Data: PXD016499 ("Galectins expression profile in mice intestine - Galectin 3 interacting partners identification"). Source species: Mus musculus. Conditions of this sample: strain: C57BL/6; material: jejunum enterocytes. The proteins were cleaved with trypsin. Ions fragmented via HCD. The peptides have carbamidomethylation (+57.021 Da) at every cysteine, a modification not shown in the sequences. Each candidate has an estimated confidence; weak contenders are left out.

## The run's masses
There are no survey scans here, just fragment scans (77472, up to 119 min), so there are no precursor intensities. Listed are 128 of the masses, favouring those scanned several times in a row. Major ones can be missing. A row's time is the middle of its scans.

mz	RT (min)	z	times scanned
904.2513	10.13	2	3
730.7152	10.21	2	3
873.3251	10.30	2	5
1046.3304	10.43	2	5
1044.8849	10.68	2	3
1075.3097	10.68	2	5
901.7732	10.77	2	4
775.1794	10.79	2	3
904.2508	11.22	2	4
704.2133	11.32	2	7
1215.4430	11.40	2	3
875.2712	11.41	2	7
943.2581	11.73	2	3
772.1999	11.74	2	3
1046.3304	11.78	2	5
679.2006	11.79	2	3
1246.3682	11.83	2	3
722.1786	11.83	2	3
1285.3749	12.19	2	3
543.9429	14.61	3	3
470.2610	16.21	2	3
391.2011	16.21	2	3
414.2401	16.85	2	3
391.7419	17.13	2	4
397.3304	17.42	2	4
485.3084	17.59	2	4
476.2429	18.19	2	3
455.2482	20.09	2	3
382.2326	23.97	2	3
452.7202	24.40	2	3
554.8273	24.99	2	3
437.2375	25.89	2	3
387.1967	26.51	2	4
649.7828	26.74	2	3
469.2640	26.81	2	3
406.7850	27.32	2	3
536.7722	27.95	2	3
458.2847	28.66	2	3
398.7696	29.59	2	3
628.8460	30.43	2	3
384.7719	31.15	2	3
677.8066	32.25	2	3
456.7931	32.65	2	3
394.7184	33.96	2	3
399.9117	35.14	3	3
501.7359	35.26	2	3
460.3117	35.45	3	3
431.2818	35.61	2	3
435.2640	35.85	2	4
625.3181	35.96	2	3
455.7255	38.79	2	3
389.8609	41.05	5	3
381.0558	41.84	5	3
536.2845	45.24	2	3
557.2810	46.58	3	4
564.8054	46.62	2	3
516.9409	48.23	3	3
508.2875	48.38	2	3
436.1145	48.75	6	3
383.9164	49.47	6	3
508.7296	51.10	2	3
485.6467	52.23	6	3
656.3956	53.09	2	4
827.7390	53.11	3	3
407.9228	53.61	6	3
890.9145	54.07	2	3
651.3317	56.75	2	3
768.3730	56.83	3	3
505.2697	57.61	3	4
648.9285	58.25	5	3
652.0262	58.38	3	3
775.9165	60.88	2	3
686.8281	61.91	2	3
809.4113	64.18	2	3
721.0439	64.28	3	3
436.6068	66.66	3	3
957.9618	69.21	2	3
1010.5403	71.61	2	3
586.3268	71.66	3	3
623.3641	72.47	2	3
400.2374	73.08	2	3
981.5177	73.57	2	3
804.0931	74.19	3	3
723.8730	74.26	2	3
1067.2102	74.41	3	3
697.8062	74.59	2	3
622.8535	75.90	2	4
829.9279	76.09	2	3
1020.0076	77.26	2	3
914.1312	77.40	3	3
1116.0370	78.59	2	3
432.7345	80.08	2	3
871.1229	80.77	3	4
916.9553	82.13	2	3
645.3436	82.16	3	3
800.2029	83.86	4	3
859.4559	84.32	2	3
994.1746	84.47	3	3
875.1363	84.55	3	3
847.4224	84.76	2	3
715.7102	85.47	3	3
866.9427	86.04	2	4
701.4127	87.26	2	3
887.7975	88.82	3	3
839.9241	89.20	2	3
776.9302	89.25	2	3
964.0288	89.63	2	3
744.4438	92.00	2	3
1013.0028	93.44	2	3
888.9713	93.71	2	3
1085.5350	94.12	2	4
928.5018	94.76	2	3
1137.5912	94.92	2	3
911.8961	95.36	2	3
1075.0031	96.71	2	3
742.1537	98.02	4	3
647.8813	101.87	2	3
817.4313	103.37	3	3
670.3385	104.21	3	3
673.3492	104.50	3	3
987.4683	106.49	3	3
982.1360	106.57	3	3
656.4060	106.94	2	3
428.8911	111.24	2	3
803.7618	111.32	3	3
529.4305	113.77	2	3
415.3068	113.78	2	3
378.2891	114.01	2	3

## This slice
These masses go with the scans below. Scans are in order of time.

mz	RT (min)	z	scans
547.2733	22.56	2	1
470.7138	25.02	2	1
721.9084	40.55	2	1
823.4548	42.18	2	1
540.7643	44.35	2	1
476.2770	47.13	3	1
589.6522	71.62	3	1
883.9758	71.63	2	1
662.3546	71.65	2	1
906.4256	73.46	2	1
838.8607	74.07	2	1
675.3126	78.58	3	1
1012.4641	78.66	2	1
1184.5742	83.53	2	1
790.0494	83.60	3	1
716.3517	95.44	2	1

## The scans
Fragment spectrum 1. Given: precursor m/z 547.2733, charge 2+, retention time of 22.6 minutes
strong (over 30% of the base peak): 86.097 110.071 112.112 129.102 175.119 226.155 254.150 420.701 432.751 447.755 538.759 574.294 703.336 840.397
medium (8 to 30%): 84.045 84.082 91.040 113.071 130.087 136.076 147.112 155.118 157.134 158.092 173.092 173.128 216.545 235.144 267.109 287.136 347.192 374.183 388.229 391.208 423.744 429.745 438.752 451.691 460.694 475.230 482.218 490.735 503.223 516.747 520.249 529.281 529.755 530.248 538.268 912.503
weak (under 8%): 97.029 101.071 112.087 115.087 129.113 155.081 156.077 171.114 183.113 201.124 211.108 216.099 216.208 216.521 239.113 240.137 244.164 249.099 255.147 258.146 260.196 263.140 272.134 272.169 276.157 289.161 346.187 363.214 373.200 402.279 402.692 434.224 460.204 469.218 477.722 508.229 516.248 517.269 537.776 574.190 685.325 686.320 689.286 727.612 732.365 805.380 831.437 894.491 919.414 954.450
Suggested sequence: (+26)-INHEGEVNR 85%
Peak identities: 175.119 = y1, 289.161 = y2, 388.229 = y3, 517.269 = y4, 574.294 = y5, 703.336 = y6, 840.397 = y7, 420.701 = y7++, 477.722 = y8++, 254.150 = b2, 391.208 = b3, 520.249 = b4, 805.380 = b7, 158.092 = y1-NH3, 272.134 = y2-NH3, 685.325 = y6-H2O, 373.200 = b3-H2O, 374.183 = b3-NH3, 503.223 = b4-NH3, 689.286 = b6-NH3, 112.112 = a1, 226.155 = a2, 363.214 = a3, 538.268 = prec-H2O++, 538.759 = prec-NH3++, 239.113 = int(HE-CO), 249.099 = int(HE-H2O), 267.109 = int(HE), 84.045 = imm E-H2O, 86.097 = imm L/I, 110.071 = imm H, 112.087 = imm R-NH3, 129.113 = imm R

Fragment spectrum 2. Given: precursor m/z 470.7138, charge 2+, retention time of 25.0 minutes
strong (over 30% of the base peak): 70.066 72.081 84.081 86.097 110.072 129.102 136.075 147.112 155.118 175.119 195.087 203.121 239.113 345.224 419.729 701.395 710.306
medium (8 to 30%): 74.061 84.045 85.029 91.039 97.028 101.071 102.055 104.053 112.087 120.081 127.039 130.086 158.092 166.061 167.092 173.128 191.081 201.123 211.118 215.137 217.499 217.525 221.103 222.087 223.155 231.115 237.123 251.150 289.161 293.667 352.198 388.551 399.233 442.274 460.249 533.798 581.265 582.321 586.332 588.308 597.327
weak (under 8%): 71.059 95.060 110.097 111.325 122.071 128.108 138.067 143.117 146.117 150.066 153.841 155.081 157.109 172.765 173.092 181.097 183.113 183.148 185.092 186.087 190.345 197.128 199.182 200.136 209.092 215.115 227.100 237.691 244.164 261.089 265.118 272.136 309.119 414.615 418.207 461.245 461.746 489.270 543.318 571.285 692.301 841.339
Suggested sequence: VMEYENR 99%
Peak identities: 175.119 = y1, 289.161 = y2, 418.207 = y3, 581.265 = y4, 710.306 = y5, 841.339 = y6, 231.115 = b2, 157.109 = y1-H2O, 158.092 = y1-NH3, 272.136 = y2-NH3, 692.301 = y5-H2O, 203.121 = a2, 72.081 = imm V, 84.045 = imm E-H2O, 102.055 = imm E, 104.053 = imm M, 112.087 = imm R-NH3, 136.075 = imm Y

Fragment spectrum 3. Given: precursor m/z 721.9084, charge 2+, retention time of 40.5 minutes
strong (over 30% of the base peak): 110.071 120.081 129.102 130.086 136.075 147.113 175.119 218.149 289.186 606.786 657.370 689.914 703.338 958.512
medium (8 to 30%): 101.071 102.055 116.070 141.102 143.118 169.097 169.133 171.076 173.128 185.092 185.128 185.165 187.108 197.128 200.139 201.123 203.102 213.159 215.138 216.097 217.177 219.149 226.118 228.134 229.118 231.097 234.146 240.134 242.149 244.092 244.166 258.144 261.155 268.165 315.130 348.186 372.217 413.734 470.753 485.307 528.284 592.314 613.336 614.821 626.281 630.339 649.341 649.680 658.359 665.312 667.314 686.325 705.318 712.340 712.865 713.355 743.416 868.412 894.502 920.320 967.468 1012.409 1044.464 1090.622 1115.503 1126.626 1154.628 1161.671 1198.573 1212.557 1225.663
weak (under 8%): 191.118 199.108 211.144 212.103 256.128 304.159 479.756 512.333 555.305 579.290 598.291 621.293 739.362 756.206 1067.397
Suggested sequence: RNVM(ox)ILTNPVAAK 98%
Peak identities: 147.113 = y1, 218.149 = y2, 289.186 = y3, 485.307 = y5, 630.339 = b5, 743.416 = b6, 372.217 = b6++, 958.512 = b8, 479.756 = b8++, 528.284 = b9++, 1154.628 = b10, 1225.663 = b11, 613.336 = b11++, 129.102 = y1-H2O, 130.086 = y1-NH3, 200.139 = y2-H2O, 201.123 = y2-NH3, 413.734 = b7-H2O++, 470.753 = b8-H2O++, 1161.671 = b11-CH4SO, 689.914 = prec-CH4SO++, 242.149 = int(VAA), 268.165 = int(PVA)
Further peaks fit a co-eluting peptide: TNGGFVELGPCHR (2+), giving 175.119 = y1, 216.097 = b2, 626.281 = y5, 705.318 = b7, 739.362 = y6, 868.412 = y7, 967.468 = y8

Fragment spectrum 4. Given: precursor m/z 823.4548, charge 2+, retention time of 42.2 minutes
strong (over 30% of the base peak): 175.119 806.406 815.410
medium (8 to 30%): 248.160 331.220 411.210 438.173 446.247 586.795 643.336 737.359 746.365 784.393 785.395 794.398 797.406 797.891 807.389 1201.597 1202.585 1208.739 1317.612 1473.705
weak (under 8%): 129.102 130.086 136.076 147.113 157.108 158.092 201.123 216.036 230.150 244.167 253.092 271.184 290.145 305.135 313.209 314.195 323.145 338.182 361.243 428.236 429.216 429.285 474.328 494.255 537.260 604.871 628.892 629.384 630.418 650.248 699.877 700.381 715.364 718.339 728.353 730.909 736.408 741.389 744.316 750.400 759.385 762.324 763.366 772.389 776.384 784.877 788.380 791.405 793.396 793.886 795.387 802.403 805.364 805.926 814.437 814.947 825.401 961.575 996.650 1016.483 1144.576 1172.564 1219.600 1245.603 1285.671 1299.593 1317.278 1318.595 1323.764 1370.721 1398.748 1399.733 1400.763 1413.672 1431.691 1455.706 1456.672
Suggested sequence: GQHDPDRPIGVLLTK 99%
Peak identities: 147.113 = y1, 248.160 = y2, 361.243 = y3, 474.328 = y4, 630.418 = y6, 996.650 = y9, 1208.739 = y11, 604.871 = y11++, 1323.764 = y12, 730.909 = y13++, 323.145 = b3, 438.173 = b4, 650.248 = b6, 1016.483 = b9, 537.260 = b10++, 586.795 = b11++, 1285.671 = b12, 643.336 = b12++, 1398.748 = b13, 699.877 = b13++, 750.400 = b14++, 129.102 = y1-H2O, 130.086 = y1-NH3, 230.150 = y2-H2O, 305.135 = b3-H2O, 741.389 = b14-H2O++, 158.092 = a2, 814.947 = prec-NH3++, 700.381 = b13++ M+1

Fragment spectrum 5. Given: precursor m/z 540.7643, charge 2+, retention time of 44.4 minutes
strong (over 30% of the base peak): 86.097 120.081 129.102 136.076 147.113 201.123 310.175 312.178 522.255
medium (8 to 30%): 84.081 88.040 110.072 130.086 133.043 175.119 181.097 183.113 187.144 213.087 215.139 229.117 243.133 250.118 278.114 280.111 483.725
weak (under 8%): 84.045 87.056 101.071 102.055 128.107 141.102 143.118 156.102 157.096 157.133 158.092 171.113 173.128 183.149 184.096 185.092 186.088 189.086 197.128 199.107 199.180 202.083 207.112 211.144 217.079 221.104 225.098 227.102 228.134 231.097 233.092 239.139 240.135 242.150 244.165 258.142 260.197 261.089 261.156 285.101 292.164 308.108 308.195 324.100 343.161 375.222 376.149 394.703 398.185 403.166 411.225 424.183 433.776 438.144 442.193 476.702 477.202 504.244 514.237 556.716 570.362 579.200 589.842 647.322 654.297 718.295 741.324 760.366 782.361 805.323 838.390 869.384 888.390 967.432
Suggested sequence: LESNFDDIK 99%
Peak identities: 147.113 = y1, 260.197 = y2, 375.222 = y3, 838.390 = y7, 967.432 = y8, 243.133 = b2, 129.102 = y1-H2O, 130.086 = y1-NH3, 215.139 = a2, 84.045 = imm E-H2O, 84.081 = imm K-NH3, 86.097 = imm L/I, 87.056 = imm N, 88.040 = imm D, 102.055 = imm E, 120.081 = imm F

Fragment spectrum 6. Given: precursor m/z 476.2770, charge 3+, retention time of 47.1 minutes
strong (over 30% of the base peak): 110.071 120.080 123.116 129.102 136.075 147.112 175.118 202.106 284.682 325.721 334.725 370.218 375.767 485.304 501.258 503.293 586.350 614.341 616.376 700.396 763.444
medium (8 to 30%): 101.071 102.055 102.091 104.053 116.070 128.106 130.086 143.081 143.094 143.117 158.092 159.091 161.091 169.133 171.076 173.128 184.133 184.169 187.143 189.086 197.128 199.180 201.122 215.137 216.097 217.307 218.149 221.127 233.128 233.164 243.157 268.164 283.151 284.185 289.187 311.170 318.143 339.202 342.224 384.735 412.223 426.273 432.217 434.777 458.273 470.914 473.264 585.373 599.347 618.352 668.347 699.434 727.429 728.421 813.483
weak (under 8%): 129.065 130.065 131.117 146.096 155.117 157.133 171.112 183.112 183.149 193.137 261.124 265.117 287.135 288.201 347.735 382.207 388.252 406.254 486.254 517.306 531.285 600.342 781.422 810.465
Compared with scan 3, this peptide measures about 15.99 Da lighter. Recurring here: scan 3's y1, y2, y3 and y5. Moved by the same mass: that scan's b5 to 614.341, b6 to 727.429.
Suggested sequence: RNVMILTNPVAAK 99%
Peak identities: 147.112 = y1, 218.149 = y2, 289.187 = y3, 388.252 = y4, 485.304 = y5, 243.157 = y5++, 599.347 = y6, 700.396 = y7, 813.483 = y8, 370.218 = b3, 501.258 = b4, 614.341 = b5, 727.429 = b6, 129.102 = y1-H2O, 130.086 = y1-NH3, 201.122 = y2-NH3, 810.465 = b7-H2O, 342.224 = a3, 473.264 = a4, 586.350 = a5, 699.434 = a6, 268.164 = int(PVA), 311.170 = int(NPV), 339.202 = int(PVAA), 382.207 = int(NPVA), 104.053 = imm M

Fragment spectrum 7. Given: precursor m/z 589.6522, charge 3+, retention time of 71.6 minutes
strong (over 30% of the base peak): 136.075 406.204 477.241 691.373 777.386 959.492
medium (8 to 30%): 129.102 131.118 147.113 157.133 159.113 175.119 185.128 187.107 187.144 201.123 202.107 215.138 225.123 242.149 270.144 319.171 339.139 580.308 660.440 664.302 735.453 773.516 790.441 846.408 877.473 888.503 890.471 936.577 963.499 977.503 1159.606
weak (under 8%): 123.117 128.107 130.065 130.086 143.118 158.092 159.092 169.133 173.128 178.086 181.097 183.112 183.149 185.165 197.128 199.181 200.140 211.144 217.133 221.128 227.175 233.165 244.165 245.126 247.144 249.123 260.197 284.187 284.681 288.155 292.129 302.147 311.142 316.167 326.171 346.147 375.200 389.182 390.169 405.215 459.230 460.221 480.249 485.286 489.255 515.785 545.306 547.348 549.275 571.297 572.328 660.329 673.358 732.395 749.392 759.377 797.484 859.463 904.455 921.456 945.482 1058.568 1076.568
Suggested sequence: GGSHPLDLLSVTLASGSR 99%
Peak identities: 175.119 = y1, 319.171 = y3, 406.204 = y4, 477.241 = y5, 691.373 = y7, 790.441 = y8, 877.473 = y9, 339.139 = b4, 549.275 = b6, 664.302 = b7, 777.386 = b8, 890.471 = b9, 977.503 = b10, 489.255 = b10++, 1076.568 = b11, 158.092 = y1-NH3, 245.126 = y2-NH3, 302.147 = y3-NH3, 459.230 = y5-H2O, 673.358 = y7-H2O, 859.463 = y9-H2O, 759.377 = b8-H2O, 959.492 = b10-H2O, 480.249 = b10-H2O++, 1058.568 = b11-H2O, 1159.606 = b12-H2O, 580.308 = b12-H2O++, 749.392 = a8, 157.133 = int(LA-CO), 159.113 = int(SV-CO), 173.128 = int(LS-CO), 183.112 = int(LS-H2O), 183.149 = int(PL-CO), 185.128 = int(LA), 187.107 = int(SV), 187.144 = int(TL-CO), 197.128 = int(TL-H2O), 199.181 = int(LL-CO), 201.123 = int(LS), 211.144 = int(PL), 215.138 = int(TL), 227.175 = int(LL), 270.144 = int(SVT-H2O), 288.155 = int(SVT), 326.171 = int(PLD)
Further peaks fit a co-eluting peptide: LQYIITSVLK (2+), giving 147.113 = y1, 242.149 = b2, 260.197 = y2, 405.215 = b3, 547.348 = y5, 773.516 = y7, 936.577 = y8

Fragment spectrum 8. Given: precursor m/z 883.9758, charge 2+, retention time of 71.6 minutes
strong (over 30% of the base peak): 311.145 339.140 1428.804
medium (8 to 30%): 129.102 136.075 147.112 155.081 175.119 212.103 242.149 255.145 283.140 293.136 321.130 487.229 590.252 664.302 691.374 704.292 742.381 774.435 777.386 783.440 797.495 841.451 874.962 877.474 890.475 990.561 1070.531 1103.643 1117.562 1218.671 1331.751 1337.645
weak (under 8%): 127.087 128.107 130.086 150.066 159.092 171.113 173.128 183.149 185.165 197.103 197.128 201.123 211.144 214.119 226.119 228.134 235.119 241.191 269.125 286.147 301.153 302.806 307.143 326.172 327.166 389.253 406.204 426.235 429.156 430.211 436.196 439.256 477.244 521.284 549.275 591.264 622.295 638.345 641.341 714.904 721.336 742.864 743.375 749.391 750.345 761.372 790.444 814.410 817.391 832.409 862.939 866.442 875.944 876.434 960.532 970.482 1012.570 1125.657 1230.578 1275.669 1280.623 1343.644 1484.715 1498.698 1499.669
Same neutral mass as scan 7, at another charge and at about the same time. The peaks in common include scan 7's b8, b9, y1, y4, y5, y7, y8 and y9.
Suggested sequence: GGSHPLDLLSVTLASGSR 99%
Peak identities: 175.119 = y1, 406.204 = y4, 477.244 = y5, 691.374 = y7, 790.444 = y8, 877.474 = y9, 990.561 = y10, 1103.643 = y11, 1218.671 = y12, 1331.751 = y13, 1428.804 = y14, 714.904 = y14++, 783.440 = y15++, 339.140 = b4, 436.196 = b5, 549.275 = b6, 664.302 = b7, 777.386 = b8, 890.475 = b9, 774.435 = y15-H2O++, 321.130 = b4-H2O, 311.145 = a4, 521.284 = a6, 749.391 = a8, 874.962 = prec-H2O++, 173.128 = int(LS-CO), 183.149 = int(PL-CO), 201.123 = int(LS), 211.144 = int(PL), 235.119 = int(HP), 326.172 = int(PLD), 439.256 = int(PLDL)

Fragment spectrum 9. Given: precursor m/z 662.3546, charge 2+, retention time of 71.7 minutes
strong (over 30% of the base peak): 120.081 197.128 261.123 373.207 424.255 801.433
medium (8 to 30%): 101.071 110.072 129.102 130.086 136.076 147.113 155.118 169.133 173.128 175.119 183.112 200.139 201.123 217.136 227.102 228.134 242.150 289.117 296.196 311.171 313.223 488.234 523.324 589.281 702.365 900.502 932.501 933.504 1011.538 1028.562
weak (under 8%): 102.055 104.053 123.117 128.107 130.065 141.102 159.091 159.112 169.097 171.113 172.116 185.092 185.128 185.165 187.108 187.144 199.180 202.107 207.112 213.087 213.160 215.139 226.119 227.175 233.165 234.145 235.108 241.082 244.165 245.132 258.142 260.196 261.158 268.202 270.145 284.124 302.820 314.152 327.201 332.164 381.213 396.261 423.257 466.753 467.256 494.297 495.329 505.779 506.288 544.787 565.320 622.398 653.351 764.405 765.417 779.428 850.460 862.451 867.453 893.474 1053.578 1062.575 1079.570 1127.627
Suggested sequence: MLSVQEAAAYLK 90%
Peak identities: 147.113 = y1, 260.196 = y2, 423.257 = y3, 494.297 = y4, 765.417 = y7, 893.474 = y8, 1079.570 = y10, 245.132 = b2, 332.164 = b3, 129.102 = y1-H2O, 130.086 = y1-NH3, 314.152 = b3-H2O, 217.136 = a2, 653.351 = prec-H2O++, 101.071 = imm Q, 102.055 = imm E, 104.053 = imm M, 136.076 = imm Y

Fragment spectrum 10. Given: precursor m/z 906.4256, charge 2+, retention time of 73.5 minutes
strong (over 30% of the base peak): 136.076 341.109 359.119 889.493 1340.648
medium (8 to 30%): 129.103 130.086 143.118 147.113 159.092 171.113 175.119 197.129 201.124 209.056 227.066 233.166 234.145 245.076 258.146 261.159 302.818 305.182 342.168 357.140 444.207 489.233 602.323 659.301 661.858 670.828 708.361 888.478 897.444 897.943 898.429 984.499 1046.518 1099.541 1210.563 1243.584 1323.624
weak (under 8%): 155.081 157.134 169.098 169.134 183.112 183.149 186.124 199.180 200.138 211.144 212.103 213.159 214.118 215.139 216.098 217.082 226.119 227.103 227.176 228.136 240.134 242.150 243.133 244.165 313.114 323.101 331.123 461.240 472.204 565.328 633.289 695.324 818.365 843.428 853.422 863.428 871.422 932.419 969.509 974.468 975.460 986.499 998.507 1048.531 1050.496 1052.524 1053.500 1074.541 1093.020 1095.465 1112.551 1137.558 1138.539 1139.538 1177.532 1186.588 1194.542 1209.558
Suggested sequence: (ac)-DSNIPGSDYINANYVK 85%
Peak identities: 147.113 = y1, 708.361 = y6, 1099.541 = y9, 1186.588 = y10, 1243.584 = y11, 1340.648 = y12, 670.828 = y12++, 245.076 = b2, 359.119 = b3, 472.204 = b4, 129.103 = y1-H2O, 130.086 = y1-NH3, 1323.624 = y12-NH3, 227.066 = b2-H2O, 341.109 = b3-H2O, 217.082 = a2, 331.123 = a3, 444.207 = a4, 357.140 = int(PGSD), 633.289 = int(PGSDYI), 136.076 = imm Y

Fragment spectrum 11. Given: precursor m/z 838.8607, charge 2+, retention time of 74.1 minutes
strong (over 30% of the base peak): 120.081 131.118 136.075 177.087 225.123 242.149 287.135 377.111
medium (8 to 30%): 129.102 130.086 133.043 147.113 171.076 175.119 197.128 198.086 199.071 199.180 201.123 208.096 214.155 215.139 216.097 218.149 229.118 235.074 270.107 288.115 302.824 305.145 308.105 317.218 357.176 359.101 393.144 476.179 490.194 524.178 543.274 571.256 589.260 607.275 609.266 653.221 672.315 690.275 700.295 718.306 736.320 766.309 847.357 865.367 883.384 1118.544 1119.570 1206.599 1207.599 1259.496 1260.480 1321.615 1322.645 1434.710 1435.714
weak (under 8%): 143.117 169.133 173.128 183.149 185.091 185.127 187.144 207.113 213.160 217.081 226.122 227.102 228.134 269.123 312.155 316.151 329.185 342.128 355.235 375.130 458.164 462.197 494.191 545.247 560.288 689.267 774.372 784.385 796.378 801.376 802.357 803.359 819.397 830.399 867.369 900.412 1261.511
Suggested sequence: M(ox)SGTTLEFCTDIQSA 99%
Peak identities: 177.087 = y2, 305.145 = y3, 235.074 = b2, 393.144 = b4, 494.191 = b5, 607.275 = b6, 736.320 = b7, 883.384 = b8, 1259.496 = b11, 287.135 = y3-H2O, 171.076 = b2-CH4SO, 375.130 = b4-H2O, 476.179 = b5-H2O, 543.274 = b6-CH4SO, 589.260 = b6-H2O, 672.315 = b7-CH4SO, 718.306 = b7-H2O, 865.367 = b8-H2O, 329.185 = int(IQS), 357.176 = int(DIQ), 359.101 = int(CTD-H2O), 377.111 = int(CTD), 490.194 = int(CTDI), 524.178 = int(FCTD), 120.081 = imm F, 133.043 = imm C(cam)

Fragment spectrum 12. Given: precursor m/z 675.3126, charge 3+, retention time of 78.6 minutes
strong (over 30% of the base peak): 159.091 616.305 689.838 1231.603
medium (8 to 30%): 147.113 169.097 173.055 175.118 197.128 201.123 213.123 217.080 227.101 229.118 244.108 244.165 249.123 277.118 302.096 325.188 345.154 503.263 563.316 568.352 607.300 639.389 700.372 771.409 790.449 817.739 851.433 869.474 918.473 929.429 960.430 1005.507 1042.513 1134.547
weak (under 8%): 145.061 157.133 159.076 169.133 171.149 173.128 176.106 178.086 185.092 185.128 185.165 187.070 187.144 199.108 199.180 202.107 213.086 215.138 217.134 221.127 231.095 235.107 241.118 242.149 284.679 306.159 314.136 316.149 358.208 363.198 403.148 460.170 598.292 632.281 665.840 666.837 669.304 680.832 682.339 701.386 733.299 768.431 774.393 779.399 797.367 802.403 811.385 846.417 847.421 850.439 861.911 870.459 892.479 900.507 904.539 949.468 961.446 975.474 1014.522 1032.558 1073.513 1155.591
Suggested sequence: DGETGWFPESFAHSITSR 99%
Peak identities: 175.118 = y1, 363.198 = y3, 563.316 = y5, 700.372 = y6, 771.409 = y7, 918.473 = y8, 1005.507 = y9, 503.263 = y9++, 1134.547 = y10, 1231.603 = y11, 616.305 = y11++, 689.838 = y12++, 811.385 = y14++, 861.911 = y15++, 173.055 = b2, 302.096 = b3, 403.148 = b4, 460.170 = b5, 607.300 = y11-H2O++, 680.832 = y12-H2O++, 145.061 = a2, 669.304 = prec-H2O+++, 159.076 = int(TG), 173.128 = int(SI-CO), 187.070 = int(GE), 187.144 = int(IT-CO), 197.128 = int(IT-H2O), 199.108 = int(PE-CO), 201.123 = int(SI), 213.086 = int(ET-H2O), 215.138 = int(IT), 217.080 = int(ES), 227.101 = int(PE), 231.095 = int(ET), 235.107 = int(SF), 244.108 = int(GW), 314.136 = int(PES), 345.154 = int(TGW), 159.091 = imm W

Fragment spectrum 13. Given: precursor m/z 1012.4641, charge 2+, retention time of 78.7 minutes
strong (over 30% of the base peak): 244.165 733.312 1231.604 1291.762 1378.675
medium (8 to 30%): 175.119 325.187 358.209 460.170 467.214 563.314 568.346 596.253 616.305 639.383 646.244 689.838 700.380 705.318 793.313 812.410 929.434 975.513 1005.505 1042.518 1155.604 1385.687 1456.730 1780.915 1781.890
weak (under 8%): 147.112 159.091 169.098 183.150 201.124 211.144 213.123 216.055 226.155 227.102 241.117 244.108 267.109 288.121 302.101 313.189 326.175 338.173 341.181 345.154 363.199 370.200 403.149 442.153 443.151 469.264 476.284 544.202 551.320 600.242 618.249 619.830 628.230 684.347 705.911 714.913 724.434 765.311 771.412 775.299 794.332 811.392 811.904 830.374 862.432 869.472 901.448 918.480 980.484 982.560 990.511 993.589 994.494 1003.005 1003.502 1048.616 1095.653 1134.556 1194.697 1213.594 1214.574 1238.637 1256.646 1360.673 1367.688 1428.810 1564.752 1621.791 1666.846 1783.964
The same neutral mass as scan 12, at another charge and at about the same time. Shared peaks include scan 12's y7, y8, y9, y10, y11, y11++, y12++ and y14++.
Suggested sequence: DGETGWFPESFAHSITSR 99%
Peak identities: 175.119 = y1, 363.199 = y3, 476.284 = y4, 563.314 = y5, 700.380 = y6, 771.412 = y7, 918.480 = y8, 1005.505 = y9, 1134.556 = y10, 1231.604 = y11, 616.305 = y11++, 1378.675 = y12, 689.838 = y12++, 1564.752 = y13, 1621.791 = y14, 811.392 = y14++, 302.101 = b3, 403.149 = b4, 460.170 = b5, 646.244 = b6, 793.313 = b7, 901.448 = y8-NH3, 1213.594 = y11-H2O, 1214.574 = y11-NH3, 1360.673 = y12-H2O, 442.153 = b5-H2O, 628.230 = b6-H2O, 775.299 = b7-H2O, 618.249 = a6, 288.121 = int(GET), 345.154 = int(TGW), 159.091 = imm W

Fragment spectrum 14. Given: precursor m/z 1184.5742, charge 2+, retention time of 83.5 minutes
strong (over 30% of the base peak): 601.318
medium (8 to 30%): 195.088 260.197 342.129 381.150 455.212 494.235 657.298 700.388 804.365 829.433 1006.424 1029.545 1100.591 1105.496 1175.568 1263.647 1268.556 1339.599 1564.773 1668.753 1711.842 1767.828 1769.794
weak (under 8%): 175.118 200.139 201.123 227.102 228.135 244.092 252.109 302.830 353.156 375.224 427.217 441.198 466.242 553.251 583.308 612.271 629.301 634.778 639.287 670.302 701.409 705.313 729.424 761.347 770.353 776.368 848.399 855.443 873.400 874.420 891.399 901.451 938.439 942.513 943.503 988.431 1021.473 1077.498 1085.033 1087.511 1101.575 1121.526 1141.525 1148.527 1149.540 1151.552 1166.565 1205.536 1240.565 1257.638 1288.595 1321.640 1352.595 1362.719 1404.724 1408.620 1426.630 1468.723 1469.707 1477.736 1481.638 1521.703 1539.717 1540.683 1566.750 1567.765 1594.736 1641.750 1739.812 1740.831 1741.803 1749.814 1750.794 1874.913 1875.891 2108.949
Suggested sequence: HGGELYFSDVYASLEVPEDIK 99%
Peak identities: 260.197 = y2, 375.224 = y3, 601.318 = y5, 700.388 = y6, 829.433 = y7, 942.513 = y8, 1029.545 = y9, 1100.591 = y10, 1263.647 = y11, 1362.719 = y12, 1477.736 = y13, 1564.773 = y14, 1711.842 = y15, 1874.913 = y16, 195.088 = b2, 252.109 = b3, 381.150 = b4, 494.235 = b5, 657.298 = b6, 804.365 = b7, 891.399 = b8, 1006.424 = b9, 1105.496 = b10, 553.251 = b10++, 1268.556 = b11, 634.778 = b11++, 1339.599 = b12, 670.302 = b12++, 1426.630 = b13, 1539.717 = b14, 770.353 = b14++, 1668.753 = b15, 1767.828 = b16, 2108.949 = b19, 583.308 = y5-H2O, 639.287 = b6-H2O, 1408.620 = b13-H2O, 1521.703 = b14-H2O, 761.347 = b14-H2O++, 1749.814 = b16-H2O, 353.156 = a4, 466.242 = a5, 629.301 = a6, 776.368 = a7, 1077.498 = a10, 1240.565 = a11, 1175.568 = prec-H2O++, 201.123 = int(SL), 227.102 = int(PE), 244.092 = int(GGE), 342.129 = int(PED), 441.198 = int(VPED), 455.212 = int(EVPE)

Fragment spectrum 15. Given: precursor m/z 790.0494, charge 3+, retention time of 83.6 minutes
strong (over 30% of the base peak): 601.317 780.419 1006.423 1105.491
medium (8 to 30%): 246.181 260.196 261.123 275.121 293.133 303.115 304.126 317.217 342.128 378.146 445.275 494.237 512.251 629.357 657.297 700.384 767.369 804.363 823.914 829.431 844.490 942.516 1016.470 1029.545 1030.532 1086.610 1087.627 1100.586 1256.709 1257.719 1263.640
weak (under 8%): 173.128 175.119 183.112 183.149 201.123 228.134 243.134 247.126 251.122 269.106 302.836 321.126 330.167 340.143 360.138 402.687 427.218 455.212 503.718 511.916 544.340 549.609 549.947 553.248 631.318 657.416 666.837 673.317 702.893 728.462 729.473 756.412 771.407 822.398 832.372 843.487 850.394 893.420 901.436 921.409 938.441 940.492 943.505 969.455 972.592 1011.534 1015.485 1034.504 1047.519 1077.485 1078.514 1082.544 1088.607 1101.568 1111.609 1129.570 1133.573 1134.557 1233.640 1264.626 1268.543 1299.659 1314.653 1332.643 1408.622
The same neutral mass as scan 14, in a different charge state and at about the same time. Recurring here: scan 14's y2, y5, y6, y7, y8, y9, y10 and y11.
Suggested sequence: HGGELYFSDVYASLEVPEDIK 99%
Peak identities: 260.196 = y2, 601.317 = y5, 700.384 = y6, 829.431 = y7, 942.516 = y8, 1029.545 = y9, 1100.586 = y10, 1263.640 = y11, 494.237 = b5, 657.297 = b6, 804.363 = b7, 402.687 = b7++, 1006.423 = b9, 503.718 = b9++, 1105.491 = b10, 553.248 = b10++, 1268.543 = b11, 1011.534 = y9-H2O, 1078.514 = y19-H2O++, 1408.622 = b13-H2O, 330.167 = int(SLE), 342.128 = int(PED), 455.212 = int(EVPE)

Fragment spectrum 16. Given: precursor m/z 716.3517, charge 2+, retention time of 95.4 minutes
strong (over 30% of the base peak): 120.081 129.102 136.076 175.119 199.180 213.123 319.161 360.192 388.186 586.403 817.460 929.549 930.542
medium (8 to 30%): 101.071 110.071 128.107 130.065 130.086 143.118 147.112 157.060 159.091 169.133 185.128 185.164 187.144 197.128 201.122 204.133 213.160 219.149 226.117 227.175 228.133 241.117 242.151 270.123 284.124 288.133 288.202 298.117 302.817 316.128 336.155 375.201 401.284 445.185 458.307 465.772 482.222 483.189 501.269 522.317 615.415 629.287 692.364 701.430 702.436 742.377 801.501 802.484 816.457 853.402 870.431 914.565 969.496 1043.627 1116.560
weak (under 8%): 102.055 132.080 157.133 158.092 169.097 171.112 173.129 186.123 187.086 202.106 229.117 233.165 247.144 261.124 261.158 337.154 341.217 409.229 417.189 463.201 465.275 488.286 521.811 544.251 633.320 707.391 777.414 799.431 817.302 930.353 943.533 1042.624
Suggested sequence: EWFVQLFYN(deam)GK 99%
Peak identities: 147.112 = y1, 204.133 = y2, 319.161 = y3, 482.222 = y4, 629.287 = y5, 742.377 = y6, 870.431 = y7, 969.496 = y8, 1116.560 = y9, 316.128 = b2, 463.201 = b3, 129.102 = y1-H2O, 130.086 = y1-NH3, 186.123 = y2-H2O, 853.402 = y7-NH3, 298.117 = b2-H2O, 445.185 = b3-H2O, 544.251 = b4-H2O, 102.055 = a1, 288.133 = a2, 341.217 = int(VQL), 375.201 = int(FVQ), 483.189 = int(FYN(deam)G), 488.286 = int(FVQL), 101.071 = imm Q, 120.081 = imm F, 136.076 = imm Y, 159.091 = imm W

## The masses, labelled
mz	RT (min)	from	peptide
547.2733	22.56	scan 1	(+26)-INHEGEVNR
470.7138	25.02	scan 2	VMEYENR
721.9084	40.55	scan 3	RNVM(ox)ILTNPVAAK
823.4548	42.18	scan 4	GQHDPDRPIGVLLTK
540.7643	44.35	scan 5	LESNFDDIK
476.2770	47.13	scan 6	RNVMILTNPVAAK
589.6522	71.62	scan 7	GGSHPLDLLSVTLASGSR
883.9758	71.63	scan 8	GGSHPLDLLSVTLASGSR
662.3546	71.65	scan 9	MLSVQEAAAYLK
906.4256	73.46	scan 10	(ac)-DSNIPGSDYINANYVK
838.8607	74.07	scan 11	M(ox)SGTTLEFCTDIQSA
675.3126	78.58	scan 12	DGETGWFPESFAHSITSR
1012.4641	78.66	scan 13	DGETGWFPESFAHSITSR
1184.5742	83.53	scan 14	HGGELYFSDVYASLEVPEDIK
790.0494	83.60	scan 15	HGGELYFSDVYASLEVPEDIK
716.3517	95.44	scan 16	EWFVQLFYN(deam)GK